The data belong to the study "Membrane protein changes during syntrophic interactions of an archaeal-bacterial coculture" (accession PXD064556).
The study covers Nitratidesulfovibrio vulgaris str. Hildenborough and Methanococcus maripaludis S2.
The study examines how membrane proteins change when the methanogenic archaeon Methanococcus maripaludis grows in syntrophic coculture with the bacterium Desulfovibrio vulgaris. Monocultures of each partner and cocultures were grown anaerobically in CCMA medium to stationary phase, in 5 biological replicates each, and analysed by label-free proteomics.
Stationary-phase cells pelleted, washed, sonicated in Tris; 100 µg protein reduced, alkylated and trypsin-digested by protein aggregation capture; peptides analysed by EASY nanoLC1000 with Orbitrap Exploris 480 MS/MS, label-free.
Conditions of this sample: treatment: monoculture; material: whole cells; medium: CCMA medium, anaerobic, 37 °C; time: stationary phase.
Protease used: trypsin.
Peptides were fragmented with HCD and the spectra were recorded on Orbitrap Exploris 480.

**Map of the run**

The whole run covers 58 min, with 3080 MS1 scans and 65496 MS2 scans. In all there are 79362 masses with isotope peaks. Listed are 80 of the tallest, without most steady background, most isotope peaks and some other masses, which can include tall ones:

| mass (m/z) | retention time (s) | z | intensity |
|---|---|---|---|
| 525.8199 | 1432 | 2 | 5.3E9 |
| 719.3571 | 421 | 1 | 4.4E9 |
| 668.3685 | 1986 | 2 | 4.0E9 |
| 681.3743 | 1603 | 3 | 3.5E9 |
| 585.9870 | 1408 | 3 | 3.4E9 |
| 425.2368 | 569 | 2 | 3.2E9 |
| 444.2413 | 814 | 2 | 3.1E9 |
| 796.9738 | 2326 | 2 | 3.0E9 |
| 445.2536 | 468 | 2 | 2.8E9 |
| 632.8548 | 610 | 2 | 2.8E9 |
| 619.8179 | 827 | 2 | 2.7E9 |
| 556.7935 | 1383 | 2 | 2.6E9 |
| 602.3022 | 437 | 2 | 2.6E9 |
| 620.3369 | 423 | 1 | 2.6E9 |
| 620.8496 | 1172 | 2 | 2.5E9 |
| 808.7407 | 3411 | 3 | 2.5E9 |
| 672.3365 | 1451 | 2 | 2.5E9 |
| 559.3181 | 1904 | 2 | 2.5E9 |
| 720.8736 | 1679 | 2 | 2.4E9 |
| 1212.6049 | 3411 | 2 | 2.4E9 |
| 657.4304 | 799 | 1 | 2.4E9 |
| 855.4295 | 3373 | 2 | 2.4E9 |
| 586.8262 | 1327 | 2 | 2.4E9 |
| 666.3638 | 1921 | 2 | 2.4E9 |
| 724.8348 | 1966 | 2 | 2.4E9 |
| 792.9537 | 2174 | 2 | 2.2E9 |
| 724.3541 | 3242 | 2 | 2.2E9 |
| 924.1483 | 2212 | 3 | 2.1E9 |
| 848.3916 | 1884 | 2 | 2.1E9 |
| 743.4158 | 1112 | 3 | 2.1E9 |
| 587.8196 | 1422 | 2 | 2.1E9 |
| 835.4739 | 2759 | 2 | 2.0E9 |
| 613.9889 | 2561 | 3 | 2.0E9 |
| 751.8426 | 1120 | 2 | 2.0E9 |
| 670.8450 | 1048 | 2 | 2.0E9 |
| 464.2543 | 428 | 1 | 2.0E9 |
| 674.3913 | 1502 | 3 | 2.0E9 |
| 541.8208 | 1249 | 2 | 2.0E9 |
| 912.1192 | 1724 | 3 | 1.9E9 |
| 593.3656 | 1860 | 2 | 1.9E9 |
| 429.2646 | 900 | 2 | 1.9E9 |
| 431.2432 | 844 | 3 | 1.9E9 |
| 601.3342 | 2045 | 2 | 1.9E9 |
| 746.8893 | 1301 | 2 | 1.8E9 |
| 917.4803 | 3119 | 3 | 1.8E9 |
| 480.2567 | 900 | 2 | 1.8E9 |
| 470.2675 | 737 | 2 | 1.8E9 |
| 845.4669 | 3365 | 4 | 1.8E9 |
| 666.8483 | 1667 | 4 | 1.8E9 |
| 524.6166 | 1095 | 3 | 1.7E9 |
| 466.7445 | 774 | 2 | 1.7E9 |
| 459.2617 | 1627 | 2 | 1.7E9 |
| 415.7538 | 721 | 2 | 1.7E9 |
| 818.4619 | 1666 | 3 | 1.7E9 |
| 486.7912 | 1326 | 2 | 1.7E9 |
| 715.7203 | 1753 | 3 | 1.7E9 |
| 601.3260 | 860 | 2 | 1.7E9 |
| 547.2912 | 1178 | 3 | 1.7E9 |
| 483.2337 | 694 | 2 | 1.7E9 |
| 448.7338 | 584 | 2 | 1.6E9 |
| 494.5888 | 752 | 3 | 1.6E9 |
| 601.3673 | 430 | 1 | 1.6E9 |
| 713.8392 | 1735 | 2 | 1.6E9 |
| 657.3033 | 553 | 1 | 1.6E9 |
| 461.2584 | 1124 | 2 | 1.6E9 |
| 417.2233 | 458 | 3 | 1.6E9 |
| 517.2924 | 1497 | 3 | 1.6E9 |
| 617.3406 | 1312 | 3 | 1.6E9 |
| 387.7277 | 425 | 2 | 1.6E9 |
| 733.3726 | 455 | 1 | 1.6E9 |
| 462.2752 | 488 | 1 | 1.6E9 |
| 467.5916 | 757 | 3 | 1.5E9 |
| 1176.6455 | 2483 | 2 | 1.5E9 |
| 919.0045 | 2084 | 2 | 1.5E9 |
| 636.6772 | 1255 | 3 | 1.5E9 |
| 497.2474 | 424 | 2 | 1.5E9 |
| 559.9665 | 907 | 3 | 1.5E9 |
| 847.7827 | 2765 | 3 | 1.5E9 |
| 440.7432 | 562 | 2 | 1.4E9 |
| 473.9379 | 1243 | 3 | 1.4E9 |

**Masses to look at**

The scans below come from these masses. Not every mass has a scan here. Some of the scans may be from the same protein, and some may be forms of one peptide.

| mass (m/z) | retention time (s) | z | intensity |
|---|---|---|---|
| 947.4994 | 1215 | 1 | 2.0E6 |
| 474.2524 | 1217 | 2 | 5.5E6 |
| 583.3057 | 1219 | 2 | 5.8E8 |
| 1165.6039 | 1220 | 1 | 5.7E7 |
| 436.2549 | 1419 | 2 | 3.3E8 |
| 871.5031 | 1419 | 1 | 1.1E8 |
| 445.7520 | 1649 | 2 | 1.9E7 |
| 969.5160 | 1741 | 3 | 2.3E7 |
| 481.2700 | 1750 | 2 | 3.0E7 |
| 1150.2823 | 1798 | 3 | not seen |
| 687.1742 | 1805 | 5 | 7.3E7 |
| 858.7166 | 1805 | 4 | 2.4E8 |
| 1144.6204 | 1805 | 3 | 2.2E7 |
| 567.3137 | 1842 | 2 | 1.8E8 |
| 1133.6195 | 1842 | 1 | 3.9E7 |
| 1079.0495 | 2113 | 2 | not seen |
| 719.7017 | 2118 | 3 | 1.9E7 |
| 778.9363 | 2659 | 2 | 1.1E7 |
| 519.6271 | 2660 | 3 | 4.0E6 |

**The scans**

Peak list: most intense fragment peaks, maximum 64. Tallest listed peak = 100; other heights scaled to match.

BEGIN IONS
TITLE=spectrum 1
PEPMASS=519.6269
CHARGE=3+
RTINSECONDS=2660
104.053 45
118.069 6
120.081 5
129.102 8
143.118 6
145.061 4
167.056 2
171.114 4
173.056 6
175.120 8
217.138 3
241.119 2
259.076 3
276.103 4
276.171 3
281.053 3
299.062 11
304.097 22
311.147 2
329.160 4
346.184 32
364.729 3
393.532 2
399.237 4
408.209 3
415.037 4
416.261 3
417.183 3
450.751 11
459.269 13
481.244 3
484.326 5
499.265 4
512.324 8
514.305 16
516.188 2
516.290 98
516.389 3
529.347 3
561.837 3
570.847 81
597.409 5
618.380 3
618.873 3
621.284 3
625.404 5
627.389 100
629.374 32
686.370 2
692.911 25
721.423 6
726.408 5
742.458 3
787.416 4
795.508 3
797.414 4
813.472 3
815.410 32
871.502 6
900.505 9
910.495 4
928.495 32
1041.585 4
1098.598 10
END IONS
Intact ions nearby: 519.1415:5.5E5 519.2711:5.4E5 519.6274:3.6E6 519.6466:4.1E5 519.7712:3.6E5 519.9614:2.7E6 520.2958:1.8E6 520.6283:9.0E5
Peak identities: 175.120 y1 +R | 346.184 y3 +GN | 459.269 y4 +L | 516.290 y5 +G | 629.374 y6 +L | 742.458 y7 +L | 871.502 y8 +E | 514.305 y9^2 +R | 570.847 y10^2 +L | 627.389 y11^2 +I | 692.911 y12^2 +M | 721.423 y13^2 +G | 173.056 b2 +DG | 304.097 b3 +M | 417.183 b4 +I | 686.370 b6 +LR | 815.410 b7 +E | 408.209 b7^2 | 928.495 b8 +L | 1041.585 b9 +L | 1098.598 b10 +G | 329.160 y3-NH3 | 499.265 y5-NH3 | 561.837 y10-H2O^2 | 618.380 y11-H2O^2 | 618.873 y11-NH3^2 | 145.061 a2 | 276.103 a3 | 787.416 a7 | 900.505 a8 | 143.118 internal-LG-CO | 171.114 internal-LG | 399.237 internal-LRE | 104.053 imm M
Proposed sequence: DGMILRELLGLGNR, probability 99%
From: Coenzyme F420 hydrogenase subunit alpha (fruA, Q6LXG9)

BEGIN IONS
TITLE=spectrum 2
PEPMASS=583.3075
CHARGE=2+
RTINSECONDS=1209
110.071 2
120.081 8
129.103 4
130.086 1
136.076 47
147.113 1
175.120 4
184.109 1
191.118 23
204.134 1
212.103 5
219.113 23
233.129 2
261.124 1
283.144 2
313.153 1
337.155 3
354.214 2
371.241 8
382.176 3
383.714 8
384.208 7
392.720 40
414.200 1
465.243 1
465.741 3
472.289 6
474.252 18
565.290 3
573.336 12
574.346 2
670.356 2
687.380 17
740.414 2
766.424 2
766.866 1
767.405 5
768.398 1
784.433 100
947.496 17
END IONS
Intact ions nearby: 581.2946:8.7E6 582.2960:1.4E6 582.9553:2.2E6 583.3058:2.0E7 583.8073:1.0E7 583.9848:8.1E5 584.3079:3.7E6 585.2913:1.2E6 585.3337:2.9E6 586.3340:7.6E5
Peak identities: 175.120 y1 +R | 371.241 y3 +PV | 472.289 y4 +T | 573.336 y5 +T | 687.380 y6 +N | 784.433 y7 +P | 392.720 y7^2 | 947.496 y8 +Y | 474.252 y8^2 | 219.113 b2 +AF | 382.176 b3 +Y | 354.214 y3-NH3 | 670.356 y6-NH3 | 766.424 y7-H2O | 767.405 y7-NH3 | 383.714 y7-H2O^2 | 384.208 y7-NH3^2 | 465.243 y8-H2O^2 | 465.741 y8-NH3^2 | 191.118 a2 | 184.109 internal-PN-CO | 212.103 internal-PN | 233.129 internal-YP-CO | 261.124 internal-YP | 313.153 internal-PNT | 414.200 internal-PNTT | 120.081 imm F | 136.076 imm Y
Proposed sequence: AFYPNTTPVR, probability 99%
From: Coenzyme F420 hydrogenase subunit alpha (fruA, Q6LXG9)

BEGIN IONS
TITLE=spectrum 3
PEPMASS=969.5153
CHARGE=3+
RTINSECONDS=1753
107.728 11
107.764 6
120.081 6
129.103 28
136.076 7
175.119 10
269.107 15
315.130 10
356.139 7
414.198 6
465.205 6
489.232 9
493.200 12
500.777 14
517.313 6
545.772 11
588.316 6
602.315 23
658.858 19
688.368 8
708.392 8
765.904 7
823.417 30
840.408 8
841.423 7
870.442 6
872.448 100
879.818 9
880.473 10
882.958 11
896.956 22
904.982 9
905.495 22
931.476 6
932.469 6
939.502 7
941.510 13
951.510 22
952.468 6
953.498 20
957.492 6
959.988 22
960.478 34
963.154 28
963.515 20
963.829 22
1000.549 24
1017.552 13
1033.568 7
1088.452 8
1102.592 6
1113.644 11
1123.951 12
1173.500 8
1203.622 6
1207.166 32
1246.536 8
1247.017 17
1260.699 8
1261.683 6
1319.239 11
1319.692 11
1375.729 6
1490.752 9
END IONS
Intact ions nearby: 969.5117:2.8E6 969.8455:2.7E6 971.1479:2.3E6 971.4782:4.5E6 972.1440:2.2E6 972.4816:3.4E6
Peak identities: 175.119 y1 +R | 517.313 y5 | 872.448 y8 +PEE | 1000.549 y9 +K | 500.777 y9^2 | 1113.644 y10 +L | 1260.699 y11 +F | 1375.729 y12 +D | 688.368 y12^2 | 1490.752 y13 +D | 1033.568 y18^2 | 1207.166 y21^2 +PLH | 879.818 y23^3 +SH | 269.107 b2 +MH | 356.139 b3 +S | 493.200 b4 +H | 489.232 b8^2 | 545.772 b9^2 +L | 1203.622 b10 +L | 602.315 b10^2 | 658.858 b11^2 +I | 708.392 b12^2 +V | 765.904 b13^2 +D | 823.417 b14^2 +D | 896.956 b15^2 +F | 953.498 b16^2 +L | 1017.552 b17^2 +K | 465.205 a4 | 963.515 precursor-NH3^3 | 120.081 imm F
Proposed sequence: MHSHPLHHLLIVDDFLKPEEAGTLR at M+1, probability 99%
From: Coenzyme F420 hydrogenase subunit alpha (fruA, Q6LXG9)

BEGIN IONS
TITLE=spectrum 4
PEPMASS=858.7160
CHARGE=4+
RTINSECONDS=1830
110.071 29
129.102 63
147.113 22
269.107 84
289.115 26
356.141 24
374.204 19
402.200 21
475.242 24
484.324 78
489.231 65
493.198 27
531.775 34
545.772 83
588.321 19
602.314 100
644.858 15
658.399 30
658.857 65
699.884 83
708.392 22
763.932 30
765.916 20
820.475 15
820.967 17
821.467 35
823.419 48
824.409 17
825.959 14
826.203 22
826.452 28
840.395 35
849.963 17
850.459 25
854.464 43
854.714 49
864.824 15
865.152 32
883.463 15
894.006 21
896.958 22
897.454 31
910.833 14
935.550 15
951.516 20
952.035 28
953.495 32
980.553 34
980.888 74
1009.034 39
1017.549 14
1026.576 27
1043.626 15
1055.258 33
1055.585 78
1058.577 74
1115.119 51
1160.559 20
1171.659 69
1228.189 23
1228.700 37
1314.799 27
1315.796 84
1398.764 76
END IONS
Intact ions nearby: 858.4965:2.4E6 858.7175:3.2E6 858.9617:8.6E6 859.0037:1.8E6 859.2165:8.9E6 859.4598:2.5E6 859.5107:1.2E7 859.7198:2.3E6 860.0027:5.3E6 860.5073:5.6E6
Peak identities: 147.113 y1 +K | 1043.626 y10 | 1398.764 y13 +PEE | 699.884 y13^2 | 763.932 y14^2 +K | 820.475 y15^2 +L | 894.006 y16^2 +F | 951.516 y17^2 +D | 1009.034 y18^2 +D | 1058.577 y19^2 +V | 1115.119 y20^2 +I | 1171.659 y21^2 +L | 1228.189 y22^2 +L | 864.824 y23^3 +H | 980.553 y26^3 +PLH | 1055.258 y28^3 +SH | 825.959 y29^4 +H | 269.107 b2 +MH | 356.141 b3 +S | 493.198 b4 +H | 840.395 b7 +PLH | 489.231 b8^2 +H | 545.772 b9^2 +L | 602.314 b10^2 +L | 658.857 b11^2 +I | 708.392 b12^2 +V | 823.419 b14^2 +DD | 896.958 b15^2 +F | 953.495 b16^2 +L | 1017.549 b17^2 +K | 129.102 y1-H2O | 854.464 precursor-NH3^4 | 110.071 imm H | 826.203 y29^4 M+1 | 826.452 y29^4 M+2 | 854.714 precursor-NH3^4 M+1 | 865.152 y23^3 M+1 | 897.454 b15^2 M+1 | 980.888 y26^3 M+1 | 1055.585 y28^3 M+1 | 1228.700 y22^2 M+1
Proposed sequence: MHSHPLHHLLIVDDFLKPEEAGTLRVEGIK, probability 50%; else MHSHPLHHLLIVDDFLKPEEAGTLRVDAIK, probability 45%
Different peptides fit this precursor.
From: Coenzyme F420 hydrogenase subunit alpha (fruA, Q6LXG9), if the peptide is right

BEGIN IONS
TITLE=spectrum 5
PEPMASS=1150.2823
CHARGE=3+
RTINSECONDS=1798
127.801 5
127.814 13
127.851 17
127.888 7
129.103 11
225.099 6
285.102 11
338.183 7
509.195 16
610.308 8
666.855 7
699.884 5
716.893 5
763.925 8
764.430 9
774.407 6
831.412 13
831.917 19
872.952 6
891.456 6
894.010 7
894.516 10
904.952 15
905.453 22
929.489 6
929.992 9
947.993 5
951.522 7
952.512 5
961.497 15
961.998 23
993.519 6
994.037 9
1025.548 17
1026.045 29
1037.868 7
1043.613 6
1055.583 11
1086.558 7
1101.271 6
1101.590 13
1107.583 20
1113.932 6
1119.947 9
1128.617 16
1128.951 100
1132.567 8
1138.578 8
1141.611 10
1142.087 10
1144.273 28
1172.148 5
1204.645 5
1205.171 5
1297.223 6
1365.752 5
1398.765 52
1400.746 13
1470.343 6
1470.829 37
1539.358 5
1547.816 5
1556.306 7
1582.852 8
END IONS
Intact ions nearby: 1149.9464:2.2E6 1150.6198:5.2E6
Peak identities: 1043.613 y10 | 1398.765 y13 +PEE | 699.884 y13^2 | 763.925 y14^2 +K | 894.010 y16^2 +FL | 951.522 y17^2 +D | 1470.343 y26^2 | 285.102 b2 +M[+15.9949]H | 509.195 b4 +SH | 610.308 b10^2 | 666.855 b11^2 +I | 831.412 b14^2 +VDD | 904.952 b15^2 +F | 961.497 b16^2 +L | 1025.548 b17^2 +K | 1138.578 b19^2 +PE | 129.103 y1-H2O | 1128.617 precursor-CH4SO^3 | 1144.273 precursor-NH3^3 | 764.430 y14^2 M+1 | 831.917 b14^2 M+1 | 894.516 y16^2 M+1 | 905.453 b15^2 M+1 | 961.998 b16^2 M+1 | 1026.045 b17^2 M+1 | 1128.951 precursor-CH4SO^3 M+1
Proposed sequence: M[+15.9949]HSHPLHHLLIVDDFLKPEEAGTLRVEGIK at M+1, probability 45%; else MH[+15.9949]SHPLHHLLIVDDFLKPEEAGTLRVEGIK at M+1, probability 35%; else M[+15.9949]HSHPLHHLLIVDDFLKPEEAGTLRVDAIK at M+1, probability 10%
From: Coenzyme F420 hydrogenase subunit alpha (fruA, Q6LXG9), if the peptide is right

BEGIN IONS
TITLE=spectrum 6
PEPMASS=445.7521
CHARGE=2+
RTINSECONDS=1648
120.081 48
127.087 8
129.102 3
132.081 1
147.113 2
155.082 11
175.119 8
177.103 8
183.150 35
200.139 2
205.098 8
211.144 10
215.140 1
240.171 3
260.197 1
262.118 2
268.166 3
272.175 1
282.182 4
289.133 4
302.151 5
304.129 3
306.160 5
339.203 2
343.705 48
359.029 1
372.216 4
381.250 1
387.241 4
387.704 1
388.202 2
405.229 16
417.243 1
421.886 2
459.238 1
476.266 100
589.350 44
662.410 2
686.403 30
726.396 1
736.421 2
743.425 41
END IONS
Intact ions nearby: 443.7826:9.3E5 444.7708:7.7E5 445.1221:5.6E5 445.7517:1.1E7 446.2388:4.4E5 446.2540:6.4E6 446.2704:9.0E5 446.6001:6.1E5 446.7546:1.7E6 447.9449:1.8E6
Peak identities: 175.119 y1 +R | 306.160 y2 +M | 405.229 y3 +V | 476.266 y4 +A | 589.350 y5 +I | 686.403 y6 +P | 343.705 y6^2 | 743.425 y7 +G | 372.216 y7^2 | 205.098 b2 +FG | 302.151 b3 +P | 289.133 y2-NH3 | 388.202 y3-NH3 | 459.238 y4-NH3 | 726.396 y7-NH3 | 177.103 a2 | 127.087 internal-GP-CO | 155.082 internal-GP | 183.150 internal-PI-CO | 211.144 internal-PI | 268.166 internal-GPI | 282.182 internal-PIA | 339.203 internal-GPIA | 381.250 internal-PIAV | 120.081 imm F
Proposed sequence: FGPIAVMR, probability 99%
From: Coenzyme F420 hydrogenase subunit alpha (fruA, Q6LXG9)

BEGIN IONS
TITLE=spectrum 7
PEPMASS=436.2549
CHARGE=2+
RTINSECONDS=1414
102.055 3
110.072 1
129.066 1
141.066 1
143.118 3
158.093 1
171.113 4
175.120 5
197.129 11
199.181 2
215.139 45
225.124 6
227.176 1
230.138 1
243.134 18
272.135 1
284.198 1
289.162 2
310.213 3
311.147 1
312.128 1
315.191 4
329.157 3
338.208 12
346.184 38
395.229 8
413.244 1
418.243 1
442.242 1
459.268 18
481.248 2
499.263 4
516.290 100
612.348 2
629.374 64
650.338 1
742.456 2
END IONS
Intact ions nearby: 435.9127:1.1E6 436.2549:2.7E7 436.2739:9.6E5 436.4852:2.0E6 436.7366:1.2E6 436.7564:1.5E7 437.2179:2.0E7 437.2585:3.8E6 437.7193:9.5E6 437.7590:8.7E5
Against scan 1, the neutral mass is about 685.36 Da lighter. The peaks in common include that scan's y1, y3, y4, y5, y6 and y7. Shifted by that mass: scan 1's b8 to 243.134 (b2 here), b10 to 413.244 (b4 here).
Peak identities: 175.120 y1 +R | 289.162 y2 +N | 346.184 y3 +G | 459.268 y4 +L | 230.138 y4^2 | 516.290 y5 +G | 629.374 y6 +L | 315.191 y6^2 | 742.456 y7 +L | 243.134 b2 +EL | 413.244 b4 +LG | 158.093 y1-NH3 | 272.135 y2-NH3 | 329.157 y3-NH3 | 442.242 y4-NH3 | 499.263 y5-NH3 | 612.348 y6-NH3 | 225.124 b2-H2O | 338.208 b3-H2O | 395.229 b4-H2O | 102.055 a1 | 215.139 a2 | 143.118 internal-LG-CO | 171.113 internal-LG | 199.181 internal-LL-CO | 227.176 internal-LL | 284.198 internal-LLG
Proposed sequence: ELLGLGNR, probability 99%
From: Coenzyme F420 hydrogenase subunit alpha (fruA, Q6LXG9)

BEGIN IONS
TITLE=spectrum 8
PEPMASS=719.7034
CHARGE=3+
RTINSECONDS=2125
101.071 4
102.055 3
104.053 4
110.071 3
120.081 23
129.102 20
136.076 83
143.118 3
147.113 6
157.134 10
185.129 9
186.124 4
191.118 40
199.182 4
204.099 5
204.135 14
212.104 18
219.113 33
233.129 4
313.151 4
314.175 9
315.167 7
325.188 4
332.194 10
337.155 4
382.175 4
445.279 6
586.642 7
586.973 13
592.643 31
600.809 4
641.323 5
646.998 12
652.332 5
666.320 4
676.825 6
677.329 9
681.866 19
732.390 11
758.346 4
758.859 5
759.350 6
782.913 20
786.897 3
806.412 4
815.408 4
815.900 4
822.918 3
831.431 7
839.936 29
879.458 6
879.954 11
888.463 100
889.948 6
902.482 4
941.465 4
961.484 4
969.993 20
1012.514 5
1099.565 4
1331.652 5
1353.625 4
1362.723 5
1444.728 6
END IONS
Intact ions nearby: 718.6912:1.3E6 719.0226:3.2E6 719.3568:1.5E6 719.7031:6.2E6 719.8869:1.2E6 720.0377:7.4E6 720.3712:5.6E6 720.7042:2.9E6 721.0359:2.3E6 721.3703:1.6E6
Relative to scan 2, this peptide measures about 991.49 Da heavier. Shared peaks include that scan's b2 and b3. Moved by the same mass, divided by the ion's charge: scan 2's y3 to 1362.723 (y12 here), y7^2 to 888.463 (y16^2 here), y8^2 to 969.993 (y17^2 here).
Peak identities: 147.113 y1 +K | 204.135 y2 +G | 332.194 y3 +Q | 445.279 y4 +L | 806.412 y7 +ETM | 1362.723 y12 | 681.866 y12^2 | 732.390 y13^2 +T | 782.913 y14^2 +T | 839.936 y15^2 +N | 888.463 y16^2 +P | 592.643 y16^3 | 969.993 y17^2 +Y | 646.998 y17^3 | 219.113 b2 +AF | 382.175 b3 +Y | 129.102 y1-H2O | 186.124 y2-H2O | 315.167 y3-NH3 | 879.458 y16-H2O^2 | 879.954 y16-NH3^2 | 961.484 y17-NH3^2 | 191.118 a2 | 212.104 internal-PN | 313.151 internal-PNT | 101.071 imm Q | 102.055 imm E | 104.053 imm M | 120.081 imm F | 136.076 imm Y
Proposed sequence: AFYPNTTPVRGFETMLQGK, probability 99%
From: Coenzyme F420 hydrogenase subunit alpha (fruA, Q6LXG9)

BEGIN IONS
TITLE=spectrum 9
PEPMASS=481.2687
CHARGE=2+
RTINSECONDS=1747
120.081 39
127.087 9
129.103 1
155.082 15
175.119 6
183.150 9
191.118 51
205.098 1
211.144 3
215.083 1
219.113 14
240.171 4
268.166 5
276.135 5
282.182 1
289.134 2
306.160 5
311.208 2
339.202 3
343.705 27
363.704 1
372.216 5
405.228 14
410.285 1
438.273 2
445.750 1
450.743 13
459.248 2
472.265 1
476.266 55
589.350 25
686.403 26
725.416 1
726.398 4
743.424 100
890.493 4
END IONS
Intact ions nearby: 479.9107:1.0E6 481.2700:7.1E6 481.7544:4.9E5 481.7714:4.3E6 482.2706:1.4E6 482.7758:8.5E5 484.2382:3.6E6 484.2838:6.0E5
Relative to scan 6, the neutral mass is about 71.03 Da heavier. Shared peaks include that scan's y2, y3, y4, y5, y6, y6^2, y7 and y7^2. Shifted by that mass: scan 6's b2 to 276.135 (b3 here).
Peak identities: 175.119 y1 +R | 306.160 y2 +M | 405.228 y3 +V | 476.266 y4 +A | 589.350 y5 +I | 686.403 y6 +P | 343.705 y6^2 | 743.424 y7 +G | 372.216 y7^2 | 890.493 y8 +F | 445.750 y8^2 | 219.113 b2 +AF | 276.135 b3 +G | 289.134 y2-NH3 | 726.398 y7-NH3 | 363.704 y7-NH3^2 | 191.118 a2 | 472.265 precursor-H2O^2 | 127.087 internal-GP-CO | 155.082 internal-GP | 183.150 internal-PI-CO | 205.098 internal-FG | 211.144 internal-PI | 268.166 internal-GPI | 282.182 internal-PIA | 339.202 internal-GPIA | 120.081 imm F
Proposed sequence: AFGPIAVMR, probability 99%
From: Coenzyme F420 hydrogenase subunit alpha (fruA, Q6LXG9)

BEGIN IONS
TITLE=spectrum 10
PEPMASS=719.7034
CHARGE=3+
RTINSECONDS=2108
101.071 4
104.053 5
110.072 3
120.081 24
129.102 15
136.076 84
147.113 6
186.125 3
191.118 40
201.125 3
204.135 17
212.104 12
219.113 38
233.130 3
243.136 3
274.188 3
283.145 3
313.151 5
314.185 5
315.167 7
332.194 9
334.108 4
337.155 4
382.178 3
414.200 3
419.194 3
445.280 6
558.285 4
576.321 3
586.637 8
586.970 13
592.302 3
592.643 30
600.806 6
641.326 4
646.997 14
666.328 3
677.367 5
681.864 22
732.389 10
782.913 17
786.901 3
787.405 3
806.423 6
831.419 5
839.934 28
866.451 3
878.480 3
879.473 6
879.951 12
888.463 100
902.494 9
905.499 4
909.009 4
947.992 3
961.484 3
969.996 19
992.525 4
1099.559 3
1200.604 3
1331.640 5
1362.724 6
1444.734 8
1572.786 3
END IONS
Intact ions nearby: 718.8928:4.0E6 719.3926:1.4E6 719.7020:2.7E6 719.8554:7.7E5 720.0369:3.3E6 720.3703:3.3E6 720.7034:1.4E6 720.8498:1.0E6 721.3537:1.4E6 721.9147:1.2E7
The same precursor as scan 8 and at about the same time. Shared peaks include scan 8's y12^2, y13^2, y14^2, y15^2, y16^2, y16^3, y17^2 and y17^3.
Peak identities: 147.113 y1 +K | 204.135 y2 +G | 332.194 y3 +Q | 445.280 y4 +L | 576.321 y5 +M | 677.367 y6 +T | 1362.724 y12 | 681.864 y12^2 | 732.389 y13^2 +T | 782.913 y14^2 +T | 839.934 y15^2 +N | 888.463 y16^2 +P | 592.643 y16^3 | 969.996 y17^2 +Y | 646.997 y17^3 | 219.113 b2 +AF | 382.178 b3 +Y | 129.102 y1-H2O | 186.125 y2-H2O | 314.185 y3-H2O | 315.167 y3-NH3 | 831.419 y15-NH3^2 | 879.951 y16-NH3^2 | 961.484 y17-NH3^2 | 191.118 a2 | 212.104 internal-PN | 313.151 internal-PNT | 414.200 internal-PNTT | 101.071 imm Q | 104.053 imm M | 120.081 imm F | 136.076 imm Y
Proposed sequence: AFYPNTTPVRGFETMLQGK, probability 99%
From: Coenzyme F420 hydrogenase subunit alpha (fruA, Q6LXG9)

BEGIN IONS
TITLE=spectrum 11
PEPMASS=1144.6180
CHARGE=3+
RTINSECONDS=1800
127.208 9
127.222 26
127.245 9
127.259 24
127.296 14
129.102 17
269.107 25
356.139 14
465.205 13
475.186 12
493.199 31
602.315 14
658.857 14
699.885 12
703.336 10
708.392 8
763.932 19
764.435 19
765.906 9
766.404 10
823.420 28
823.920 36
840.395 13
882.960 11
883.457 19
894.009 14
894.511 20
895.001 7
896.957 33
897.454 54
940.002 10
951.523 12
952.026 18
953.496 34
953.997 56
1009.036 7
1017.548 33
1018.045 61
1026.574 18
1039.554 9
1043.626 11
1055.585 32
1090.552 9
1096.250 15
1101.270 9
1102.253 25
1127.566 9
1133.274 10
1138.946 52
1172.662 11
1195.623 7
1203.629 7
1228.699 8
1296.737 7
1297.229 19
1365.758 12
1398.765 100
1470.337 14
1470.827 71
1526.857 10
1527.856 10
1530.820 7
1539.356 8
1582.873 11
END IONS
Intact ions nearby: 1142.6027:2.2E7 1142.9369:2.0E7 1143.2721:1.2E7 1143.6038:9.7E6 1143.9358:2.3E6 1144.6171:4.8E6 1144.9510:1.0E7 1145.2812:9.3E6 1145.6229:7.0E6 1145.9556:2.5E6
Peak identities: 1043.626 y10 | 1172.662 y11 +E | 1398.765 y13 +PE | 699.885 y13^2 | 1526.857 y14 +K | 763.932 y14^2 | 894.009 y16^2 +FL | 951.523 y17^2 +D | 1009.036 y18^2 +D | 1296.737 y23^2 | 1470.337 y26^2 +PLH | 269.107 b2 +MH | 356.139 b3 +S | 493.199 b4 +H | 703.336 b6 +PL | 840.395 b7 +H | 1203.629 b10 +HLL | 602.315 b10^2 | 658.857 b11^2 +I | 708.392 b12^2 +V | 765.906 b13^2 +D | 823.420 b14^2 +D | 896.957 b15^2 +F | 953.496 b16^2 +L | 1017.548 b17^2 +K | 129.102 y1-H2O | 475.186 b4-H2O | 465.205 a4 | 1138.946 precursor-NH3^3 | 764.435 y14^2 M+1 | 766.404 b13^2 M+1 | 823.920 b14^2 M+1 | 894.511 y16^2 M+1 | 897.454 b15^2 M+1 | 952.026 y17^2 M+1 | 953.997 b16^2 M+1 | 1018.045 b17^2 M+1 | 1297.229 y23^2 M+1 | 1527.856 y14 M+1
Proposed sequence: MHSHPLHHLLIVDDFLKPEEAGTLRVEGIK, probability 50%; else MHSHPLHHLLIVDDFLKPEEAGTLRVDAIK, probability 45%
Different peptides fit this precursor.
From: Coenzyme F420 hydrogenase subunit alpha (fruA, Q6LXG9), if the peptide is right

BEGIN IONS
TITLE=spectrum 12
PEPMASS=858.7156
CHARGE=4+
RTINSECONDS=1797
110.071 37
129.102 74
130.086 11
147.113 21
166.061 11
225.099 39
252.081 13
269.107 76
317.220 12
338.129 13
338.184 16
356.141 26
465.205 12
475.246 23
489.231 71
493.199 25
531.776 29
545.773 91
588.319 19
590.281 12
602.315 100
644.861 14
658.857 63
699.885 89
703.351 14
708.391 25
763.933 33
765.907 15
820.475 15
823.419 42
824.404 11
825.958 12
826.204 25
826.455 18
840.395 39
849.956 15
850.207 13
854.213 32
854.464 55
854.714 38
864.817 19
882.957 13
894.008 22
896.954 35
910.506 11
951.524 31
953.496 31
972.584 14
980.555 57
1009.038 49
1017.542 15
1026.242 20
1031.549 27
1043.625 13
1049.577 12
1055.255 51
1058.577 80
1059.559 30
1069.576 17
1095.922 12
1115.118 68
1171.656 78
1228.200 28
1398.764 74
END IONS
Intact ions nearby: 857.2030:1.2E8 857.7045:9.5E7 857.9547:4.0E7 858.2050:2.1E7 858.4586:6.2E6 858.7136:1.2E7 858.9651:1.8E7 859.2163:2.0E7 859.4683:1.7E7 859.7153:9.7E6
Peak identities: 147.113 y1 +K | 317.220 y3 +GI | 972.584 y9 | 1043.625 y10 +A | 1398.764 y13 +PEE | 699.885 y13^2 | 763.933 y14^2 +K | 820.475 y15^2 +L | 894.008 y16^2 +F | 951.524 y17^2 +D | 1009.038 y18^2 +D | 1058.577 y19^2 +V | 1115.118 y20^2 +I | 1171.656 y21^2 +L | 1228.200 y22^2 +L | 864.817 y23^3 +H | 910.506 y24^3 +H | 980.555 y26^3 +PL | 1026.242 y27^3 +H | 1055.255 y28^3 +S | 825.958 y29^4 +H | 269.107 b2 +MH | 356.141 b3 +S | 493.199 b4 +H | 840.395 b7 +PLH | 489.231 b8^2 +H | 545.773 b9^2 +L | 602.315 b10^2 +L | 658.857 b11^2 +I | 708.391 b12^2 +V | 765.907 b13^2 +D | 823.419 b14^2 +D | 896.954 b15^2 +F | 953.496 b16^2 +L | 1017.542 b17^2 +K | 1095.922 b29^3 | 129.102 y1-H2O | 130.086 y1-NH3 | 338.129 b3-H2O | 465.205 a4 | 854.213 precursor-H2O^4 | 854.464 precursor-NH3^4 | 225.099 internal-HS | 110.071 imm H | 826.204 y29^4 M+1 | 826.455 y29^4 M+2 | 854.714 precursor-NH3^4 M+1
Proposed sequence: MHSHPLHHLLIVDDFLKPEEAGTLRVEGIK, probability 90%; else MHSHPLHHLLIVDDFLKPEEAGTLRVDAIK, probability 5%
Different peptides fit this precursor.
From: Coenzyme F420 hydrogenase subunit alpha (fruA, Q6LXG9)

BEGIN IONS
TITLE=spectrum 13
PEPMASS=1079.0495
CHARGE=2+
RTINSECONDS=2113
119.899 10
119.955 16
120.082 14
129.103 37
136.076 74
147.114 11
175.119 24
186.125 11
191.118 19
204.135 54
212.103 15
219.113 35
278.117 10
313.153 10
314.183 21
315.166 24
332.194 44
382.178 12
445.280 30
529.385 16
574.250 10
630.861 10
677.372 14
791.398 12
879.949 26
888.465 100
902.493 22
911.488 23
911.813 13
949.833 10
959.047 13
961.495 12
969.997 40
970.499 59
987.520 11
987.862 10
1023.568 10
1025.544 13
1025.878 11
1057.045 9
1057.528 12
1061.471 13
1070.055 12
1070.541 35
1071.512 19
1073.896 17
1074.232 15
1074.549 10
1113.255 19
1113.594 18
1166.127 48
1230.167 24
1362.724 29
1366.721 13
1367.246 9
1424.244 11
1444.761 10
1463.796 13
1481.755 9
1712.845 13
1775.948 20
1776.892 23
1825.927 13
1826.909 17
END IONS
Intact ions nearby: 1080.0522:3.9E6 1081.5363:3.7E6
Same neutral mass as scan 8, at another charge and at about the same time. Shared peaks include scan 8's b3, y1, y2, y3, y4, y12, y16^2 and y17^2.
Peak identities: 147.114 y1 +K | 204.135 y2 +G | 332.194 y3 +Q | 445.280 y4 +L | 677.372 y6 +TM | 1362.724 y12 | 1463.796 y13 +T | 1775.948 y16 +PNT | 888.465 y16^2 | 969.997 y17^2 +Y | 219.113 b2 +AF | 382.178 b3 +Y | 791.398 b14^2 | 1712.845 b15 +M | 1825.927 b16 +L | 129.103 y1-H2O | 186.125 y2-H2O | 314.183 y3-H2O | 315.166 y3-NH3 | 879.949 y16-NH3^2 | 961.495 y17-NH3^2 | 191.118 a2 | 1070.055 precursor-H2O^2 | 1070.541 precursor-NH3^2 | 212.103 internal-PN | 313.153 internal-PNT | 120.082 imm F | 136.076 imm Y | 970.499 y17^2 M+1
Proposed sequence: AFYPNTTPVRGFETMLQGK, probability 99%
From: Coenzyme F420 hydrogenase subunit alpha (fruA, Q6LXG9)

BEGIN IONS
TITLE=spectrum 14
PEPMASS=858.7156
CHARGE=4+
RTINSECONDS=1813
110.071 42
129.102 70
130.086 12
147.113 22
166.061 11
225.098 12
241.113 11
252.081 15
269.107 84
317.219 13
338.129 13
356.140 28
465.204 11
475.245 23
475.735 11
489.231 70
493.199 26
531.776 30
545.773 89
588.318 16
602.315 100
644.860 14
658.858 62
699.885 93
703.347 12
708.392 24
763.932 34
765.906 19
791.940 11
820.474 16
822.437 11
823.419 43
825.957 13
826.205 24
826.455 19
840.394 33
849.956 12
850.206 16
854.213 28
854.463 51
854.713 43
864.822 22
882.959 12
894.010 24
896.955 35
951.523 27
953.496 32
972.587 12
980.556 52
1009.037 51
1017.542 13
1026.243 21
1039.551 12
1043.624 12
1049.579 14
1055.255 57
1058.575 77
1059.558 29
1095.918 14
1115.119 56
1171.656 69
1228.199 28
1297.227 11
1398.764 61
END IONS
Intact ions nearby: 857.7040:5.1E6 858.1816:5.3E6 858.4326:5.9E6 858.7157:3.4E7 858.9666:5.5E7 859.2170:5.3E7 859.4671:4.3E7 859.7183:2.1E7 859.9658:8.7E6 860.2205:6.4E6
Same precursor as scan 12 and at about the same time. Shared peaks include scan 12's y20^2, y21^2, y22^2, y23^3, y26^3, y27^3, y28^3 and y29^4.
Peak identities: 147.113 y1 +K | 317.219 y3 +GI | 972.587 y9 | 1043.624 y10 +A | 1398.764 y13 +PEE | 699.885 y13^2 | 763.932 y14^2 +K | 820.474 y15^2 +L | 894.010 y16^2 +F | 951.523 y17^2 +D | 1009.037 y18^2 +D | 1058.575 y19^2 +V | 1115.119 y20^2 +I | 1171.656 y21^2 +L | 1228.199 y22^2 +L | 864.822 y23^3 +H | 980.556 y26^3 +PLH | 1026.243 y27^3 +H | 1055.255 y28^3 +S | 825.957 y29^4 +H | 269.107 b2 +MH | 356.140 b3 +S | 493.199 b4 +H | 840.394 b7 +PLH | 489.231 b8^2 +H | 545.773 b9^2 +L | 602.315 b10^2 +L | 658.858 b11^2 +I | 708.392 b12^2 +V | 765.906 b13^2 +D | 823.419 b14^2 +D | 896.955 b15^2 +F | 953.496 b16^2 +L | 1017.542 b17^2 +K | 1095.918 b29^3 | 129.102 y1-H2O | 130.086 y1-NH3 | 338.129 b3-H2O | 241.113 a2 | 465.204 a4 | 854.213 precursor-H2O^4 | 854.463 precursor-NH3^4 | 225.098 internal-HS | 110.071 imm H | 826.205 y29^4 M+1 | 826.455 y29^4 M+2 | 854.713 precursor-NH3^4 M+1
Proposed sequence: MHSHPLHHLLIVDDFLKPEEAGTLRVEGIK, probability 90%; else MHSHPLHHLLIVDDFLKPEEAGTLRVDAIK, probability 5%
Different peptides fit this precursor.
From: Coenzyme F420 hydrogenase subunit alpha (fruA, Q6LXG9)

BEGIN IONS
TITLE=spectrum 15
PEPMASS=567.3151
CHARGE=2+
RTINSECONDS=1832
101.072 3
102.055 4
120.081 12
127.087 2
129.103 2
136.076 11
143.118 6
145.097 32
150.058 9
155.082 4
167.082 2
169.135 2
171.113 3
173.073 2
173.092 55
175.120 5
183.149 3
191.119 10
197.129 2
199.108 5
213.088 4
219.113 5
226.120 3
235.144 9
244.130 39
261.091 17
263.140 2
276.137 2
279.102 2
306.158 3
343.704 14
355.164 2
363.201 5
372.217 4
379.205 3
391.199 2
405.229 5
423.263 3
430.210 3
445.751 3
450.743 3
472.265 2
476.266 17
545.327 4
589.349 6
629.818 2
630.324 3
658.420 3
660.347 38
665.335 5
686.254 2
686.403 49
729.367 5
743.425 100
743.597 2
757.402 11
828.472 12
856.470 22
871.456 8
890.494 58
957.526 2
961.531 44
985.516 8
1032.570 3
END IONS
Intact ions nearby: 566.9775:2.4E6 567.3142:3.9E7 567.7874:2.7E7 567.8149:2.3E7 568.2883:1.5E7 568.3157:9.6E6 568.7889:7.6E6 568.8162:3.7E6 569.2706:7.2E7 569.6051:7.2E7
Compared with scan 9, this peptide measures about 172.09 Da heavier. Recurring here: scan 9's y4, y5, y6, y6^2, y7, y7^2, y8 and y8^2. Moved by the same mass: scan 9's b2 to 391.199 (b4 here).
Peak identities: 175.120 y1 +R | 306.158 y2 +M | 405.229 y3 +V | 476.266 y4 +A | 589.349 y5 +I | 686.403 y6 +P | 343.704 y6^2 | 743.425 y7 +G | 372.217 y7^2 | 890.494 y8 +F | 445.751 y8^2 | 961.531 y9 +A | 1032.570 y10 +A | 173.092 b2 +TA | 244.130 b3 +A | 391.199 b4 +F | 828.472 b9 | 155.082 b2-H2O | 226.120 b3-H2O | 430.210 b5-H2O | 145.097 a2 | 363.201 a4 | 143.118 internal-AV-CO | 171.113 internal-AV | 191.119 internal-AF-CO | 219.113 internal-AF | 276.137 internal-AFG | 120.081 imm F
Proposed sequence: TAAFGPIAVMR, probability 99%
From: Coenzyme F420 hydrogenase subunit alpha (fruA, Q6LXG9)

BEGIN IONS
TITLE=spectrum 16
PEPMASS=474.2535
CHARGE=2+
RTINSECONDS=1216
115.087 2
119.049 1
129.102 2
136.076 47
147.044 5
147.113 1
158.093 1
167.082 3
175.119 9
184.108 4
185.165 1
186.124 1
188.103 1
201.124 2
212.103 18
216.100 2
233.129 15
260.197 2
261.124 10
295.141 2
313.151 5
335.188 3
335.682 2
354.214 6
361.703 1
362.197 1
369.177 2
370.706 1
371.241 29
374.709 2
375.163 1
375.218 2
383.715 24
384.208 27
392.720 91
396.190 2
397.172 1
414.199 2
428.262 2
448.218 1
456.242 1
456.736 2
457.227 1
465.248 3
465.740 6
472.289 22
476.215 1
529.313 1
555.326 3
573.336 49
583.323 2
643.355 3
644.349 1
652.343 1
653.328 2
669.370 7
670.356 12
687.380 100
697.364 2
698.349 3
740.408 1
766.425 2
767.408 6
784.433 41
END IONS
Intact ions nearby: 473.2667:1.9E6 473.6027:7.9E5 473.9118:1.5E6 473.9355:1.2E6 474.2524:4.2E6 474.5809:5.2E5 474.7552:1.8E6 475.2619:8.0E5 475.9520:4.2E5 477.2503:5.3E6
Relative to scan 2, this peptide measures about 218.11 Da lighter. Shared peaks include scan 2's y1, y3, y4, y5, y6, y7 and y7^2.
Peak identities: 175.119 y1 +R | 371.241 y3 +PV | 472.289 y4 +T | 573.336 y5 +T | 687.380 y6 +N | 784.433 y7 +P | 392.720 y7^2 | 261.124 b2 +YP | 375.163 b3 +N | 476.215 b4 +T | 158.093 y1-NH3 | 354.214 y3-NH3 | 555.326 y5-H2O | 669.370 y6-H2O | 670.356 y6-NH3 | 335.188 y6-H2O^2 | 335.682 y6-NH3^2 | 766.425 y7-H2O | 767.408 y7-NH3 | 383.715 y7-H2O^2 | 384.208 y7-NH3^2 | 233.129 a2 | 448.218 a4 | 465.248 precursor-H2O^2 | 465.740 precursor-NH3^2 | 184.108 internal-PN-CO | 188.103 internal-NT-CO | 212.103 internal-PN | 216.100 internal-NT | 295.141 internal-PNT-H2O | 313.151 internal-PNT | 414.199 internal-PNTT | 136.076 imm Y
Proposed sequence: YPNTTPVR, probability 99%
From: Coenzyme F420 hydrogenase subunit alpha (fruA, Q6LXG9)

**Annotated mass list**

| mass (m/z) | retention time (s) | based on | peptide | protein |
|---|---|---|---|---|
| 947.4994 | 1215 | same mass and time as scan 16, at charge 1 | YPNTTPVR | fruA |
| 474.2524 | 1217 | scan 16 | YPNTTPVR | fruA |
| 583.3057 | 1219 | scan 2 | AFYPNTTPVR | fruA |
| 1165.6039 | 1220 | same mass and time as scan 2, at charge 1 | AFYPNTTPVR | fruA |
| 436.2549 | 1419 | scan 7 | ELLGLGNR | fruA |
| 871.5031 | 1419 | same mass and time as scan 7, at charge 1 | ELLGLGNR | fruA |
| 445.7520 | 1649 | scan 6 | FGPIAVMR | fruA |
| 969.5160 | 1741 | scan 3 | MHSHPLHHLLIVDDFLKPEEAGTLR at M+1 | fruA |
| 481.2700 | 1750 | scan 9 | AFGPIAVMR | fruA |
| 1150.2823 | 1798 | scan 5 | M[+15.9949]HSHPLHHLLIVDDFLKPEEAGTLRVEGIK at M+1 (only a guess) | fruA, if the peptide is right |
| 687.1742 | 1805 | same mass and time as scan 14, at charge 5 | MHSHPLHHLLIVDDFLKPEEAGTLRVEGIK | fruA |
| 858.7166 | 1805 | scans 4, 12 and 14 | MHSHPLHHLLIVDDFLKPEEAGTLRVEGIK | fruA |
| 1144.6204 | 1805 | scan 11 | MHSHPLHHLLIVDDFLKPEEAGTLRVEGIK (uncertain) | fruA, if the peptide is right |
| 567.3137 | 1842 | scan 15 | TAAFGPIAVMR | fruA |
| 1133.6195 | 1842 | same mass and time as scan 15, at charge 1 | TAAFGPIAVMR | fruA |
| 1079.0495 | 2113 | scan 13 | AFYPNTTPVRGFETMLQGK | fruA |
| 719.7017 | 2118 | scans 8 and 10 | AFYPNTTPVRGFETMLQGK | fruA |
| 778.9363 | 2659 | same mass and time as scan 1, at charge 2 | DGMILRELLGLGNR | fruA |
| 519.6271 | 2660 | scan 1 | DGMILRELLGLGNR | fruA |

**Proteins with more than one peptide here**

- Scans 1, 2, 3, 6, 7, 8, 9, 10, 12, 13, 14, 15 and 16: 10 peptides of Coenzyme F420 hydrogenase subunit alpha (fruA, Q6LXG9). These scans cover residues 32-61 and 89-132 of its 414 residues. Scans 4, 5 and 11 may belong here too.